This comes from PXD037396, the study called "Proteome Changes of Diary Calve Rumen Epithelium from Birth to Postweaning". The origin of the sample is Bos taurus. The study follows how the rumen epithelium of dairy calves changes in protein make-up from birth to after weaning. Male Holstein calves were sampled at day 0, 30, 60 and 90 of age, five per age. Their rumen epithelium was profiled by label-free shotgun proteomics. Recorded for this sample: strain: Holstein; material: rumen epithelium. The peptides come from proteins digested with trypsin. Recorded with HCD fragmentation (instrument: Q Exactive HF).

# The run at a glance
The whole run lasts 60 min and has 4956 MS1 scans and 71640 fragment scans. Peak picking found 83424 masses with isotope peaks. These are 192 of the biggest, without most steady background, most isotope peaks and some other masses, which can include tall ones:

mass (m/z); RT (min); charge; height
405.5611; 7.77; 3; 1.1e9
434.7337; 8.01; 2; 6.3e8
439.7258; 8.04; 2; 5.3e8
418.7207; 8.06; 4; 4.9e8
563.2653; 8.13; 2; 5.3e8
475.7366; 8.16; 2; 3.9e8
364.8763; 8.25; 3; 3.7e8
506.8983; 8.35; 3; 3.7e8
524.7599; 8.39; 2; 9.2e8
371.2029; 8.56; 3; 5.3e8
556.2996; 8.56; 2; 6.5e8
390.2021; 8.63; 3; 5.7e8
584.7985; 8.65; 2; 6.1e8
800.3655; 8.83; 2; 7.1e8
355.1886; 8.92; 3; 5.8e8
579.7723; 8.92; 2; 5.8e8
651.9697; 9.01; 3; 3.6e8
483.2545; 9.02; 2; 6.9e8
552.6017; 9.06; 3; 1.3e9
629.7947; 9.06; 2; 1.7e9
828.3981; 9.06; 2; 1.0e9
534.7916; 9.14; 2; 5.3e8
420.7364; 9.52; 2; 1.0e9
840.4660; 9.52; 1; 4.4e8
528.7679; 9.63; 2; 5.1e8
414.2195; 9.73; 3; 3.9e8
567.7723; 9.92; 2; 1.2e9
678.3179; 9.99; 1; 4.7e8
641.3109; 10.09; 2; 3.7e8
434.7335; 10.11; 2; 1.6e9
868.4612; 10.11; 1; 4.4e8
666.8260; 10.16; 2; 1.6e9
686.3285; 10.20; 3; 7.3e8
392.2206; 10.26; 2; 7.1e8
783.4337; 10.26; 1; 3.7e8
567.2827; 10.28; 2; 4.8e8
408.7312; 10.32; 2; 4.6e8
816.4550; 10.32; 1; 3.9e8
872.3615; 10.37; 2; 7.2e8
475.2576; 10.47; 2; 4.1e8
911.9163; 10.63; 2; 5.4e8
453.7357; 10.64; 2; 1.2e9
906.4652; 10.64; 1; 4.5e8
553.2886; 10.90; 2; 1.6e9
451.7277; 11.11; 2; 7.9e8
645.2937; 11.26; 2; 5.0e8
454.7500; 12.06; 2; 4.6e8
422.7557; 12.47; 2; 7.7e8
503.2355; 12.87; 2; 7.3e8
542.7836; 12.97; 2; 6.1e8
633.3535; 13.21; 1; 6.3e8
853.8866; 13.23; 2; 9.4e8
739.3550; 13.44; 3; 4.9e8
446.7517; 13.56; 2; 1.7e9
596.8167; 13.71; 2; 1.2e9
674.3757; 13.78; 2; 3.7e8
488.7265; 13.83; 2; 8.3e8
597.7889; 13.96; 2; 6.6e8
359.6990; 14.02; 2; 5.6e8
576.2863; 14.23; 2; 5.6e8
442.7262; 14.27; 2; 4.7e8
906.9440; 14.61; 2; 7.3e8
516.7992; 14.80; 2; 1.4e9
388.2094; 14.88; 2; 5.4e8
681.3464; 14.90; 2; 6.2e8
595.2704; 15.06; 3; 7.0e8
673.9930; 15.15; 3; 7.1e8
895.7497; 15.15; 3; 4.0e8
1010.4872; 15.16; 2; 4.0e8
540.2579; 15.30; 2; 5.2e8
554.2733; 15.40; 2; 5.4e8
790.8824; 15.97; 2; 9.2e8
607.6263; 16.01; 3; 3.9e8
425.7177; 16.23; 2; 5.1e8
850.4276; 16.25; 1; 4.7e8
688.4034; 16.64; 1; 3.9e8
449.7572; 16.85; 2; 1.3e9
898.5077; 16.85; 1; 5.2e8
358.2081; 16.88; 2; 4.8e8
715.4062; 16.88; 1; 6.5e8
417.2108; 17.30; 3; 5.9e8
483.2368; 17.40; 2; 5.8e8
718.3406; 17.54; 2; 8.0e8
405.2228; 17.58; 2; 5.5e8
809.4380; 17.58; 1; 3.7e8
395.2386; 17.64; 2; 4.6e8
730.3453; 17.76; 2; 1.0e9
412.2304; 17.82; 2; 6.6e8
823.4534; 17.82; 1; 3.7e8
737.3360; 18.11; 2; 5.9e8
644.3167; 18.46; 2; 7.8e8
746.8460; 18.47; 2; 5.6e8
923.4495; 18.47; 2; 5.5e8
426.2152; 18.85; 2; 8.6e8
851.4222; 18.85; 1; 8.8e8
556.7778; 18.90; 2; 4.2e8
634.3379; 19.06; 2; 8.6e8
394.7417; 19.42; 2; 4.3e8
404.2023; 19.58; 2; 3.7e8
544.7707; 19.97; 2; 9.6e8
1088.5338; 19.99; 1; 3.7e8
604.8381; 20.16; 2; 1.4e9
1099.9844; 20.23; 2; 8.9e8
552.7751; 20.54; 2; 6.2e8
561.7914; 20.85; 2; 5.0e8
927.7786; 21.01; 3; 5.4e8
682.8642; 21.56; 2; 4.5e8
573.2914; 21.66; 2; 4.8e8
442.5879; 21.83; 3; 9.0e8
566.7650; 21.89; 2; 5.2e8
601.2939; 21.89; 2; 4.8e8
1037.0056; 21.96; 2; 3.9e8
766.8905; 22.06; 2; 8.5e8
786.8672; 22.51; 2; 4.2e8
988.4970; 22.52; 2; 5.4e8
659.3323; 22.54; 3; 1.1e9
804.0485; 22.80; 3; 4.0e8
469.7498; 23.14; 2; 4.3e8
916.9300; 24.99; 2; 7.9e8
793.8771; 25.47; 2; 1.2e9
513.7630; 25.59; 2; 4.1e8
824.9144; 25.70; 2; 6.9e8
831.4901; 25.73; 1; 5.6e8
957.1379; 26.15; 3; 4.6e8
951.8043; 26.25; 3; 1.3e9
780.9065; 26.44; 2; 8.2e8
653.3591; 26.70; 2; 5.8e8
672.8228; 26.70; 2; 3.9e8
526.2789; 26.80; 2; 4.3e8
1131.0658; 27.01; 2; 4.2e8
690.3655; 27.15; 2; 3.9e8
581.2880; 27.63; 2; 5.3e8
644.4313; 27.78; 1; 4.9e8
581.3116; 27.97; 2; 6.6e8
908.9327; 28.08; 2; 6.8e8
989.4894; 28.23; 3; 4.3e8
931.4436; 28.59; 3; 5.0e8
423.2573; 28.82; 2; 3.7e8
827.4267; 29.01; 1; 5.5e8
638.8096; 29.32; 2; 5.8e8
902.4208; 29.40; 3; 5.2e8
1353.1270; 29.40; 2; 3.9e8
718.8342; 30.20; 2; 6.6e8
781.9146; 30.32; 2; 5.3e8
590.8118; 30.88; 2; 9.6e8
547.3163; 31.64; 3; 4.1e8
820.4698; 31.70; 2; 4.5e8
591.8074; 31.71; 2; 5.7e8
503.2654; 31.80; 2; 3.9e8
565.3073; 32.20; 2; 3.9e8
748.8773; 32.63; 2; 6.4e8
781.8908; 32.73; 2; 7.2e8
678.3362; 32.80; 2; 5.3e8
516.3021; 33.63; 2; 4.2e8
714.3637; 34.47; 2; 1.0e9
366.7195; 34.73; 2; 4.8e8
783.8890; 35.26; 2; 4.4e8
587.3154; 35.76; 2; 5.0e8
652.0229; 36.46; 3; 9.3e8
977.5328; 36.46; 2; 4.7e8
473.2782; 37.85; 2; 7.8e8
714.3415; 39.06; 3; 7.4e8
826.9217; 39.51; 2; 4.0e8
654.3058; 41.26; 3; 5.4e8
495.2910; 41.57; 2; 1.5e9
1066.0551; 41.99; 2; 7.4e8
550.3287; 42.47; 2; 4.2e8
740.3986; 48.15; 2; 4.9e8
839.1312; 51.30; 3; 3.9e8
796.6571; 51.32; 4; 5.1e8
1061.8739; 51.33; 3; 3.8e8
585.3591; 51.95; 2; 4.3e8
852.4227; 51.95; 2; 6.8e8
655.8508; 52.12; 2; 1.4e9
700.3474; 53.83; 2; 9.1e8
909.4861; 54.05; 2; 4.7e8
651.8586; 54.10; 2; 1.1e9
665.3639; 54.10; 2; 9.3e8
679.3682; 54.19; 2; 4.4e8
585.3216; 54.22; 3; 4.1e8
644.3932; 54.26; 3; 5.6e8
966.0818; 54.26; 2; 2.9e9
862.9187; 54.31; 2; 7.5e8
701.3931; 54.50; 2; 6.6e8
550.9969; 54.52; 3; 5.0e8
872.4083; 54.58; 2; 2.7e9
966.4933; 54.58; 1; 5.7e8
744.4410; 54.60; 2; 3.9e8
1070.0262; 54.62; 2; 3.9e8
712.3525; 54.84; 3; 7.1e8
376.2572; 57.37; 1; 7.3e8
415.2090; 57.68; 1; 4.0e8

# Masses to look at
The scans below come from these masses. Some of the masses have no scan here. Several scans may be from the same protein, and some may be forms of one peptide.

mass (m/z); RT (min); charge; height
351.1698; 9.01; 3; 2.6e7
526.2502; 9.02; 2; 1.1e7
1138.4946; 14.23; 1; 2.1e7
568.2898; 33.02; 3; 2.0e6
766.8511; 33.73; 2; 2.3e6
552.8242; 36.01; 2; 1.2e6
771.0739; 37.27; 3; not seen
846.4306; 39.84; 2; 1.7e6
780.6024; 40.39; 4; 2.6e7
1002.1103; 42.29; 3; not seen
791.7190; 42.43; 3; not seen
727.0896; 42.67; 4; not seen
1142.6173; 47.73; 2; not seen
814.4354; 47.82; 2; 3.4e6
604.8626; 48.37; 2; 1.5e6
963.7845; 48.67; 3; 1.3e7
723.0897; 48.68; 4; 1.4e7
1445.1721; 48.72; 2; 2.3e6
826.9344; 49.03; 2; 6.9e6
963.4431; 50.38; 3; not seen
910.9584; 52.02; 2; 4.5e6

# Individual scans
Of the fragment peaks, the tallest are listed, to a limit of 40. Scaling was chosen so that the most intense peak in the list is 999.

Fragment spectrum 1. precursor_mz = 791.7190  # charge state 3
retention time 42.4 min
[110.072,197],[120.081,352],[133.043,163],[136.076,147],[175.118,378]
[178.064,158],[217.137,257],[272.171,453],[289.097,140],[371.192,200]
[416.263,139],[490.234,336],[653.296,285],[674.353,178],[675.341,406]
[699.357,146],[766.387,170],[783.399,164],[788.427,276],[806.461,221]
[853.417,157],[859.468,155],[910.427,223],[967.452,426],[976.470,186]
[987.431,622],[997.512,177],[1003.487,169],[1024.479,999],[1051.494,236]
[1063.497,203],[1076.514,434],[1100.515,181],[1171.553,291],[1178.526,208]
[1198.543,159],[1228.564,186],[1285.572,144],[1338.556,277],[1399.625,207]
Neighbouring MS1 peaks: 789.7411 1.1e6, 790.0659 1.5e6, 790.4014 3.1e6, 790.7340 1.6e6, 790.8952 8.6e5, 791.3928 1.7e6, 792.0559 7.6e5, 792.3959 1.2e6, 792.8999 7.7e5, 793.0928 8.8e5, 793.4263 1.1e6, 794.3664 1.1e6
Proposed peptide: FLHNPAADQGFVGC[Carbamidomethyl]ALGSN[Deamidated]IQR, 0.85
Fragment assignments: 175.12 (y1), 416.26 (y3), 675.34 (y6), 788.43 (y7), 859.47 (y8), 1076.51 (y10), 1051.49 (b10), 976.47 (b9-H2O), 289.10 (int GC[Carbamidomethyl]A), 110.07 (immonium H), 120.08 (immonium F), 133.04 (immonium C(cam))

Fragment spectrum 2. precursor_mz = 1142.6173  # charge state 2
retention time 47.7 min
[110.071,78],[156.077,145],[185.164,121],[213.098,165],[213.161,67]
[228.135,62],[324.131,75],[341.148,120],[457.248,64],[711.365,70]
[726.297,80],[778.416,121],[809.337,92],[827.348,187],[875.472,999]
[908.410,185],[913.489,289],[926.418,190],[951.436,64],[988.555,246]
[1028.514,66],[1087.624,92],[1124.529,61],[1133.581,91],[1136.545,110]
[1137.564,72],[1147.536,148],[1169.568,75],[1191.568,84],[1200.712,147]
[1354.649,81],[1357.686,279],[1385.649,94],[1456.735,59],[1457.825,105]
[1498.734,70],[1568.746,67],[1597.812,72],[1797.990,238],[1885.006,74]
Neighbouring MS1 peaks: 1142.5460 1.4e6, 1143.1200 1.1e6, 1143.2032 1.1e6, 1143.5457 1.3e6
Proposed peptide: QASLSPAGDSAVLVLPPPPSPGAR, 0.90
Fragment assignments: 778.42 (y8), 875.47 (y9), 988.56 (y10), 1087.62 (y11), 1200.71 (y12), 1457.83 (y15), 1797.99 (b19), 1885.01 (b20)

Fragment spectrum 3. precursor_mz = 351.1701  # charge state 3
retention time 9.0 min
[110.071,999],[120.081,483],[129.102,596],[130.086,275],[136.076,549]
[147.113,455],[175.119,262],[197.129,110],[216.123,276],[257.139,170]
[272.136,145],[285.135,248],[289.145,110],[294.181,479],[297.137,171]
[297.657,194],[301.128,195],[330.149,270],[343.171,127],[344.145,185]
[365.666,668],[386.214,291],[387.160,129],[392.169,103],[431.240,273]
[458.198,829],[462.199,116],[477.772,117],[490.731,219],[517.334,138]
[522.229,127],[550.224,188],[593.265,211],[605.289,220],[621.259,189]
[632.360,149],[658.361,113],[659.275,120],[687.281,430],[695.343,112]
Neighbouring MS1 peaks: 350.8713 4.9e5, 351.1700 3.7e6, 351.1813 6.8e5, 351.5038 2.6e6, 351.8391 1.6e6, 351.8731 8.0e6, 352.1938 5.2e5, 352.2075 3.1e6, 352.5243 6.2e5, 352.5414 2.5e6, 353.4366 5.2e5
Proposed peptide: ADRDYHFK, 0.99
Fragment assignments: 147.11 (y1), 294.18 (y2), 431.24 (y3), 216.12 (y3++), 297.66 (y4++), 490.73 (y7++), 343.17 (b3), 458.20 (b4), 621.26 (b5), 129.10 (y1-H2O), 130.09 (y1-NH3), 289.15 (y4-NH3++), 593.27 (a5), 257.14 (int HF-CO), 272.14 (int DR), 285.14 (int HF), 301.13 (int YH), 387.16 (int DRD), 550.22 (int DRDY), 110.07 (immonium H), 120.08 (immonium F), 136.08 (immonium Y)

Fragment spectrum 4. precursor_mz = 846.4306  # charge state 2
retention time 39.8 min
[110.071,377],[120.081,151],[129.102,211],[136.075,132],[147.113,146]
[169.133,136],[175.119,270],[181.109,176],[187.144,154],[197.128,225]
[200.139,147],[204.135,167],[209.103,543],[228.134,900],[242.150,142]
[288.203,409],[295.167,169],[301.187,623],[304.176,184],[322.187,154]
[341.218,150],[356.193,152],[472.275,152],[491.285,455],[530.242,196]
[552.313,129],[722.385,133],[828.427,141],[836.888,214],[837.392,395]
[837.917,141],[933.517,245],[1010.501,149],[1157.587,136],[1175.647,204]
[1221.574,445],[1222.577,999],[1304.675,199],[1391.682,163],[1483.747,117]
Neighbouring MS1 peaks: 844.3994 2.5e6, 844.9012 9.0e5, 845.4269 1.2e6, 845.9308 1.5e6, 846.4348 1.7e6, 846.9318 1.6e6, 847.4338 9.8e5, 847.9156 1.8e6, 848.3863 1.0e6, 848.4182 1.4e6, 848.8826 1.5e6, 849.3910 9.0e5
Proposed peptide: HAISAQSPFAFYAPGK, 0.90
Fragment assignments: 147.11 (y1), 204.14 (y2), 301.19 (y3), 1483.75 (y14), 209.10 (b2), 322.19 (b3), 1010.50 (b10), 1157.59 (b11), 1391.68 (b13), 129.10 (y1-H2O), 304.18 (b3-H2O), 181.11 (a2), 837.92 (precursor-NH3++), 110.07 (immonium H), 120.08 (immonium F), 136.08 (immonium Y)

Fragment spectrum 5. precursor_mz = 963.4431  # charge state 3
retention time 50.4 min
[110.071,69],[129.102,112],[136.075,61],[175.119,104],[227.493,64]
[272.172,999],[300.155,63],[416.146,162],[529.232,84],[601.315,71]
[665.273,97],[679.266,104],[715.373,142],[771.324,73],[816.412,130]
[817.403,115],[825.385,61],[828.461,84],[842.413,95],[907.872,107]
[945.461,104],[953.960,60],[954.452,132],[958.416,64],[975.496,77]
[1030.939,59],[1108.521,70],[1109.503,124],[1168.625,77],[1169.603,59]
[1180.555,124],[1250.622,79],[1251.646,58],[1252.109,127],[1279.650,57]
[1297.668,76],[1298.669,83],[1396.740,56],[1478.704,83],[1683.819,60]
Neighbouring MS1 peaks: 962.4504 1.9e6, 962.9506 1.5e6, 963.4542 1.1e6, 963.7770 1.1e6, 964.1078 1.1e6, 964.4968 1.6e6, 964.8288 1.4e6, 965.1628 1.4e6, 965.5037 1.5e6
Proposed peptide: C[Pyro-carbamidomethyl]DLSYLHTSHC[Carbamidomethyl]LASGEVM[Oxidation]ISALGDPR, 0.35
Fragment assignments: 175.12 (y1), 272.17 (y2), 715.37 (y7), 828.46 (y8), 975.50 (y9), 679.27 (b11++), 771.32 (b13++), 907.87 (b16++), 1030.94 (b18++), 110.07 (immonium H), 136.08 (immonium Y)

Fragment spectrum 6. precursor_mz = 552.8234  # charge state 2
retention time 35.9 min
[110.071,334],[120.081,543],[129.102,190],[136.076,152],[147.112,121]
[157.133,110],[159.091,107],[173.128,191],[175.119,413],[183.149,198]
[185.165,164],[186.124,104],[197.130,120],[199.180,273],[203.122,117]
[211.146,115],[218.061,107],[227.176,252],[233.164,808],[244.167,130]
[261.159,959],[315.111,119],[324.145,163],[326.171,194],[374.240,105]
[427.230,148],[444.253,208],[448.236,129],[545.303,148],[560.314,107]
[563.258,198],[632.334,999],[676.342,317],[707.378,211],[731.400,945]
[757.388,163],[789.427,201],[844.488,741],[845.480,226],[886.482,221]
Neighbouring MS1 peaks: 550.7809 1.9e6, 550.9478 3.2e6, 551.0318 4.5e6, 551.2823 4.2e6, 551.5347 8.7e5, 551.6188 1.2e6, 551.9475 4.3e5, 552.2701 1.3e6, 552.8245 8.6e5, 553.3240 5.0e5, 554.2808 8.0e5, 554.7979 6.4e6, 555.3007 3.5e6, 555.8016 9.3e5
Proposed peptide: LFIVSTPTAR, 0.99
Fragment assignments: 175.12 (y1), 444.25 (y4), 545.30 (y5), 632.33 (y6), 731.40 (y7), 844.49 (y8), 261.16 (b2), 374.24 (b3), 427.23 (y4-NH3), 233.16 (a2), 120.08 (immonium F)

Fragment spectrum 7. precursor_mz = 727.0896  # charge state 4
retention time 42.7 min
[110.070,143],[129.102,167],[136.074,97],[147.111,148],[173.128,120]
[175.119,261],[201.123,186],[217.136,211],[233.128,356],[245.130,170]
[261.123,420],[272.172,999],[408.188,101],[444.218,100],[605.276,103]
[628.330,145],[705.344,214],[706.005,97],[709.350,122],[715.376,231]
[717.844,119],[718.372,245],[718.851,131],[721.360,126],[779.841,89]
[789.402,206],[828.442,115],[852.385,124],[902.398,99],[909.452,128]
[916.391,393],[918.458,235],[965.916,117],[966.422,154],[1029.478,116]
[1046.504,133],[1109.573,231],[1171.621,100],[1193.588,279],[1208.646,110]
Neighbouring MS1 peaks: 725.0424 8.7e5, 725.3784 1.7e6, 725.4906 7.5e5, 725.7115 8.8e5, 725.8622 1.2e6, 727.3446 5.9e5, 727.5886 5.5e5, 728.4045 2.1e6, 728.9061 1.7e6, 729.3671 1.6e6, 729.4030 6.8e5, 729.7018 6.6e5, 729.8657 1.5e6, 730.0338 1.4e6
Proposed peptide: C[Carbamidomethyl]DLSYLHTSHC[Carbamidomethyl]LASGEVM[Oxidation]ISALGDPR, 0.90
Fragment assignments: 175.12 (y1), 272.17 (y2), 444.22 (y4), 628.33 (y6), 715.38 (y7), 828.44 (y8), 779.84 (b13++), 916.39 (b16++), 965.92 (b17++), 110.07 (immonium H), 136.07 (immonium Y), 966.42 (b17++ M+1)

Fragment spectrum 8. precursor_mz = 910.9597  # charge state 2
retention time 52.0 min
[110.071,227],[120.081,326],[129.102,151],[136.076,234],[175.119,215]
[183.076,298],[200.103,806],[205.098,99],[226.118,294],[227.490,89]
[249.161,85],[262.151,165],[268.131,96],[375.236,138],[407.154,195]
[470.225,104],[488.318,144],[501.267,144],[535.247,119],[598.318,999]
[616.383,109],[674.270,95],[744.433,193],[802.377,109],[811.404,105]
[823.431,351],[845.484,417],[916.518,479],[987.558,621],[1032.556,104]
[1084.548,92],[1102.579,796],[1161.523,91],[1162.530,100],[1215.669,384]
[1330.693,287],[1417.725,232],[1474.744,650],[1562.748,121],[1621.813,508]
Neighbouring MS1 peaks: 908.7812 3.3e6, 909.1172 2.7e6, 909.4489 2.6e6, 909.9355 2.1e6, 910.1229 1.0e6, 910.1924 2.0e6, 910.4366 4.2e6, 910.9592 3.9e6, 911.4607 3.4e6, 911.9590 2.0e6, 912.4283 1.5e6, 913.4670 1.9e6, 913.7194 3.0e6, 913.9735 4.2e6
Proposed peptide: none found

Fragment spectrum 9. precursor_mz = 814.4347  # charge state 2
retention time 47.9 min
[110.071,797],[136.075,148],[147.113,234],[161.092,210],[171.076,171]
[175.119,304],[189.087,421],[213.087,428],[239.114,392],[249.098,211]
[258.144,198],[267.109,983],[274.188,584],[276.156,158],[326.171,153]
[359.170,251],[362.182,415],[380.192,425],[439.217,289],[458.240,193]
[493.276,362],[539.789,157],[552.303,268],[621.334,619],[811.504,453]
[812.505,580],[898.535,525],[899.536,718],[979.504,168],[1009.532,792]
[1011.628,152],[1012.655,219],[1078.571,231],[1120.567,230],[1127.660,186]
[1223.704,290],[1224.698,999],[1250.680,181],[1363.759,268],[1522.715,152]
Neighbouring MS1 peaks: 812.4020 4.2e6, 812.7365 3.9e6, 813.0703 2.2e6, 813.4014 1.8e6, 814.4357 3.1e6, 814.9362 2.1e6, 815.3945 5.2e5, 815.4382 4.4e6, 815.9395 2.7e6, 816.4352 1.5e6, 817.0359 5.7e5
Proposed peptide: TSTDPDISPVLLDVR, 0.99
Fragment assignments: 175.12 (y1), 274.19 (y2), 811.50 (y7), 898.54 (y8), 1011.63 (y9), 1223.70 (y11), 189.09 (b2), 171.08 (b2-H2O), 161.09 (a2), 326.17 (int PDI)

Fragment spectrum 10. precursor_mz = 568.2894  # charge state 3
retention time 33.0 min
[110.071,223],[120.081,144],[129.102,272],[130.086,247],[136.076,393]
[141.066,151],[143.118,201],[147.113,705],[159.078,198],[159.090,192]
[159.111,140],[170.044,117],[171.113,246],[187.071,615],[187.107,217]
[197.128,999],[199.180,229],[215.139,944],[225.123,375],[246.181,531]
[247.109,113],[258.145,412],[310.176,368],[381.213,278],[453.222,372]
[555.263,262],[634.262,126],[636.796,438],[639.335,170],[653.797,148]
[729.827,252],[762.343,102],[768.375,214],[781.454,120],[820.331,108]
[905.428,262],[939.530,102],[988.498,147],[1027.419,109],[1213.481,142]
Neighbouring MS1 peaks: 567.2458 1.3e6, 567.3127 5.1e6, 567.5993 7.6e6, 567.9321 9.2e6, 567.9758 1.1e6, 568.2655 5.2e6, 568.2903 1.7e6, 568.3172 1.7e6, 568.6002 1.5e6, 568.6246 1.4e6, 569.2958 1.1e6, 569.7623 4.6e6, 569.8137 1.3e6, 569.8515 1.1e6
Proposed peptide: AVLITGC[Carbamidomethyl]DSGFGHGLAK, 0.90
Fragment assignments: 147.11 (y1), 988.50 (y10), 653.80 (y13++), 171.11 (b2), 129.10 (y1-H2O), 130.09 (y1-NH3), 143.12 (a2), 110.07 (immonium H), 120.08 (immonium F)

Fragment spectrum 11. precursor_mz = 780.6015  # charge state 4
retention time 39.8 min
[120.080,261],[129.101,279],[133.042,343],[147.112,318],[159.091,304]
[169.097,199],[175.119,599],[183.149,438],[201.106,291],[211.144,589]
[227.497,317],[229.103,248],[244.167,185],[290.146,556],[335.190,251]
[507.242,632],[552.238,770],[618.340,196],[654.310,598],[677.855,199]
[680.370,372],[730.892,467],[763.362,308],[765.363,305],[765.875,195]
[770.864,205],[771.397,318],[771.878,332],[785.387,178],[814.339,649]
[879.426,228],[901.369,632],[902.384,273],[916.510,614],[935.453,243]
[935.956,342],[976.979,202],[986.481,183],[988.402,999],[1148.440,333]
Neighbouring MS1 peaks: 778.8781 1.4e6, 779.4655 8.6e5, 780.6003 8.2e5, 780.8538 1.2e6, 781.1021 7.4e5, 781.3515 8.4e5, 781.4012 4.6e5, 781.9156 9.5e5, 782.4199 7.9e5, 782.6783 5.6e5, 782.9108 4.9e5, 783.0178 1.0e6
Proposed peptide: LPMPNLKDELHHSGWNTC[Carbamidomethyl]SSC[Carbamidomethyl]FGDSTK selected as M+1, 0.80
Fragment assignments: 147.11 (y1), 335.19 (y3), 507.24 (y5), 654.31 (y6), 814.34 (y7), 901.37 (y8), 988.40 (y9), 1148.44 (y10), 211.14 (b2), 785.39 (b14++), 935.45 (b16++), 129.10 (y1-H2O), 976.98 (b17-H2O++), 183.15 (a2), 120.08 (immonium F), 133.04 (immonium C(cam)), 159.09 (immonium W), 935.96 (b16++ M+1)

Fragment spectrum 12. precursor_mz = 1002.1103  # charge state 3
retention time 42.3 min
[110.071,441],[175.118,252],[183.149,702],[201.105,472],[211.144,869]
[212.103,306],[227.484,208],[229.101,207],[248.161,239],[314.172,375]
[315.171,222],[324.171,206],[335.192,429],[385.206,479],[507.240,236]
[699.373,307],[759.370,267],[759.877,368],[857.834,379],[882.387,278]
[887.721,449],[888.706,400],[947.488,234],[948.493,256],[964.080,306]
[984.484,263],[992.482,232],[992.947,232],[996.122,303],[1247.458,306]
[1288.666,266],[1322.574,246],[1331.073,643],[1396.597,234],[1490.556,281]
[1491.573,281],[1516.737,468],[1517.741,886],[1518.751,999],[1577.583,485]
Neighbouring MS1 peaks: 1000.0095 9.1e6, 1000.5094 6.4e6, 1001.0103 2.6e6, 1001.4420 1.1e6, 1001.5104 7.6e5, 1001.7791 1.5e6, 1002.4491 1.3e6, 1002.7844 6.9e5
Proposed peptide: LPMPNLKDELHHSGWNTCSSCFGDSTK, 0.60
Fragment assignments: 248.16 (y2), 335.19 (y3), 507.24 (y5), 211.14 (b2), 1288.67 (b11), 324.17 (b3-H2O), 183.15 (a2), 996.12 (precursor-H2O+++), 110.07 (immonium H)

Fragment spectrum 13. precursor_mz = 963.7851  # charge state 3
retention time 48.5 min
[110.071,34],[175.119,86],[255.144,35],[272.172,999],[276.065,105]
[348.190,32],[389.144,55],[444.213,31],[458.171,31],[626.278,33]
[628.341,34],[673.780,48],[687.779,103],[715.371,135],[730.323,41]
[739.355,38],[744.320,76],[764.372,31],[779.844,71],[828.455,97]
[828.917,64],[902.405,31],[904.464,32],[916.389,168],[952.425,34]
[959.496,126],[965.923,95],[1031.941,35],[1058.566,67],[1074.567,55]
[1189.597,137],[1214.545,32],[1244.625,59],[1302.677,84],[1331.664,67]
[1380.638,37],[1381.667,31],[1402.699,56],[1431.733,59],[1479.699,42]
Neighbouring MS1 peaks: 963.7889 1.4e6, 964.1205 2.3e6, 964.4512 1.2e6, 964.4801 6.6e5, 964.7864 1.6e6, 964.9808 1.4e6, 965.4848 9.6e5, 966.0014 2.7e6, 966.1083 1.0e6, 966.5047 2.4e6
Relative to scan 7, the neutral mass is about 16.00 Da lighter. The peaks in common include scan 7's b13++, b16++, b17++, y1, y2, y6, y7 and y8.
Proposed peptide: C[Carbamidomethyl]DLSYLHTSHC[Carbamidomethyl]LASGEVMISALGDPR, 0.99
Fragment assignments: 175.12 (y1), 272.17 (y2), 628.34 (y6), 715.37 (y7), 828.46 (y8), 959.50 (y9), 1058.57 (y10), 1244.63 (y12), 1331.66 (y13), 1402.70 (y14), 276.07 (b2), 389.14 (b3), 687.78 (b11++), 744.32 (b12++), 779.84 (b13++), 916.39 (b16++), 965.92 (b17++), 255.14 (y2-NH3), 458.17 (b4-H2O), 110.07 (immonium H)

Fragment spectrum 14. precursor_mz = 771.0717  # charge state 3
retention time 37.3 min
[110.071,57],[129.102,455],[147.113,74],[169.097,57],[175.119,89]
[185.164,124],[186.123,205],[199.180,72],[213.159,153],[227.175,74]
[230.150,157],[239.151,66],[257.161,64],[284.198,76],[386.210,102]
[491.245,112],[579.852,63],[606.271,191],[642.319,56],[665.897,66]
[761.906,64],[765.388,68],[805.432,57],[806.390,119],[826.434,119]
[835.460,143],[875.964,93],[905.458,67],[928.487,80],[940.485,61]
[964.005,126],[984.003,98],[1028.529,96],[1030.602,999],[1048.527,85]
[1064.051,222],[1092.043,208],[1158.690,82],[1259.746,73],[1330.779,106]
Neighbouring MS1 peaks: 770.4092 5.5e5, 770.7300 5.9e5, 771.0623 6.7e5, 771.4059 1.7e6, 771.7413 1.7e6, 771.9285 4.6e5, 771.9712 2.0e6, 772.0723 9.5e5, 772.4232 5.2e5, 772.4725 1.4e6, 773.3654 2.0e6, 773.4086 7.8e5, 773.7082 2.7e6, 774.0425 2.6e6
Proposed peptide: GKAEAADLRPGDIIVSINGESAK, 0.60
Fragment assignments: 147.11 (y1), 491.25 (y5), 186.12 (b2), 257.16 (b3), 129.10 (y1-H2O), 169.10 (b2-NH3), 239.15 (b3-H2O)

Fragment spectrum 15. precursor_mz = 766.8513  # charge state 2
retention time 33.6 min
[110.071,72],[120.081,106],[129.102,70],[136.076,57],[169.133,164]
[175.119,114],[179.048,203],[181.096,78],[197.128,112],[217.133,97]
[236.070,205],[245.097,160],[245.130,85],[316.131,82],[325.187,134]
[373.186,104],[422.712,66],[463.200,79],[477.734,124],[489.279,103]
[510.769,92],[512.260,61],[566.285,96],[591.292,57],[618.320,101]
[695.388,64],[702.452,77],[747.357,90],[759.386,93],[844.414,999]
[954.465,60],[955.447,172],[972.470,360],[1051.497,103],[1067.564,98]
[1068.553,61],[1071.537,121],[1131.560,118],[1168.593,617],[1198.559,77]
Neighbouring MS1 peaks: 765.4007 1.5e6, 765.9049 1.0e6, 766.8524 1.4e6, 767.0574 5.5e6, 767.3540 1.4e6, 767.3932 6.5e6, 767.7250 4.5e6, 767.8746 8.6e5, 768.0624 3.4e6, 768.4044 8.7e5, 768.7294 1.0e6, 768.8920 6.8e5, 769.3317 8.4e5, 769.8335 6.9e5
Proposed peptide: FLHNPAADQGFVGC[Carbamidomethyl], 0.90
Fragment assignments: 179.05 (y1), 236.07 (y2), 512.26 (b4), 1051.50 (b10), 1198.56 (b11), 110.07 (immonium H), 120.08 (immonium F)

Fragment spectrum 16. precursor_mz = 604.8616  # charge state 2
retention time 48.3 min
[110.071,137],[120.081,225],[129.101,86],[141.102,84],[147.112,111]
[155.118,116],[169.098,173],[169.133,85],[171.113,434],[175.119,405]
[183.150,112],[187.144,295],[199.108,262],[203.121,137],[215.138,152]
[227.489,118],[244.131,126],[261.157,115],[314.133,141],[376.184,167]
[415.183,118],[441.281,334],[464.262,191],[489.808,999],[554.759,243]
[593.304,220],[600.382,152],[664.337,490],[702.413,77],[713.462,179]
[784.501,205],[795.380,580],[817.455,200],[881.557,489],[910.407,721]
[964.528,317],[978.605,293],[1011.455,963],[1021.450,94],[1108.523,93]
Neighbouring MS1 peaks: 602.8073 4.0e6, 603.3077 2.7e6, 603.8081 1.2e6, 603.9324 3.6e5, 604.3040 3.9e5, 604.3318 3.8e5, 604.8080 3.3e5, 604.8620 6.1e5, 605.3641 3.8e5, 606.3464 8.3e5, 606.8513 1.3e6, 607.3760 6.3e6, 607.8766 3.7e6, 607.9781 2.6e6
Proposed peptide: VMPPALALQLR, 0.99
Fragment assignments: 175.12 (y1), 600.38 (y5), 713.46 (y6), 784.50 (y7), 881.56 (y8), 441.28 (y8++), 978.61 (y9), 489.81 (y9++), 203.12 (a2)

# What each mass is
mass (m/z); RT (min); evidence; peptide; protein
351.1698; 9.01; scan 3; ADRDYHFK; NPM1
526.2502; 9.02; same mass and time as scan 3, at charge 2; ADRDYHFK; NPM1
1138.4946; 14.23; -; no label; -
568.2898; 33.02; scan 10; AVLITGC[Carbamidomethyl]DSGFGHGLAK; HSD17B2
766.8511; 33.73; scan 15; FLHNPAADQGFVGC[Carbamidomethyl]; SELENBP1
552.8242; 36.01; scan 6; LFIVSTPTAR; SRPX
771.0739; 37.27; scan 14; GKAEAADLRPGDIIVSINGESAK (uncertain); PDLIM2, if the peptide is right
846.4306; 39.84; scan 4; HAISAQSPFAFYAPGK; HSD17B2
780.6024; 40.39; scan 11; LPMPNLKDELHHSGWNTC[Carbamidomethyl]SSC[Carbamidomethyl]FGDSTK selected as M+1 (uncertain); SELENBP1, if the peptide is right
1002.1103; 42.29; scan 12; LPMPNLKDELHHSGWNTCSSCFGDSTK (uncertain); SELENBP1, if the peptide is right
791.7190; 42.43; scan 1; FLHNPAADQGFVGC[Carbamidomethyl]ALGSN[Deamidated]IQR; SELENBP1
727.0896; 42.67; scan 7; C[Carbamidomethyl]DLSYLHTSHC[Carbamidomethyl]LASGEVM[Oxidation]ISALGDPR; SELENBP1
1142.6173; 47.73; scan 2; QASLSPAGDSAVLVLPPPPSPGAR; PDLIM2
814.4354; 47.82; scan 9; TSTDPDISPVLLDVR; HSD17B2
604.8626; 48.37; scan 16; VMPPALALQLR; SRPX
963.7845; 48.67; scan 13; C[Carbamidomethyl]DLSYLHTSHC[Carbamidomethyl]LASGEVMISALGDPR; SELENBP1
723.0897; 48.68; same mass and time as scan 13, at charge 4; C[Carbamidomethyl]DLSYLHTSHC[Carbamidomethyl]LASGEVMISALGDPR; SELENBP1
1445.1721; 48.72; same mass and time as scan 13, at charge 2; C[Carbamidomethyl]DLSYLHTSHC[Carbamidomethyl]LASGEVMISALGDPR; SELENBP1
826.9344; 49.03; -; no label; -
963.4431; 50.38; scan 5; C[Pyro-carbamidomethyl]DLSYLHTSHC[Carbamidomethyl]LASGEVM[Oxidation]ISALGDPR (only a guess); SELENBP1, if the peptide is right
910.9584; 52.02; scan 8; no label; -

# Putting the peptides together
- Scans 1, 7, 13 and 15: 3 peptides of Methanethiol oxidase (SELENBP1, Q2KJ32). These scans cover residues 131-156 and 255-276 of its 472 residues. Scans 5, 11 and 12 may belong here too.
- Scans 4, 9 and 10: 3 peptides of 17-beta hydroxysteroid dehydrogenase 2 (HSD17B2, Q0PHW6). These scans cover residues 85-101 and 313-343 of its 388 residues.
- Scans 6 and 16: 2 peptides of Sushi repeat containing protein X-linked (SRPX, A0ABI0P205). These scans cover residues 337-346 and 389-399 of its 463 residues.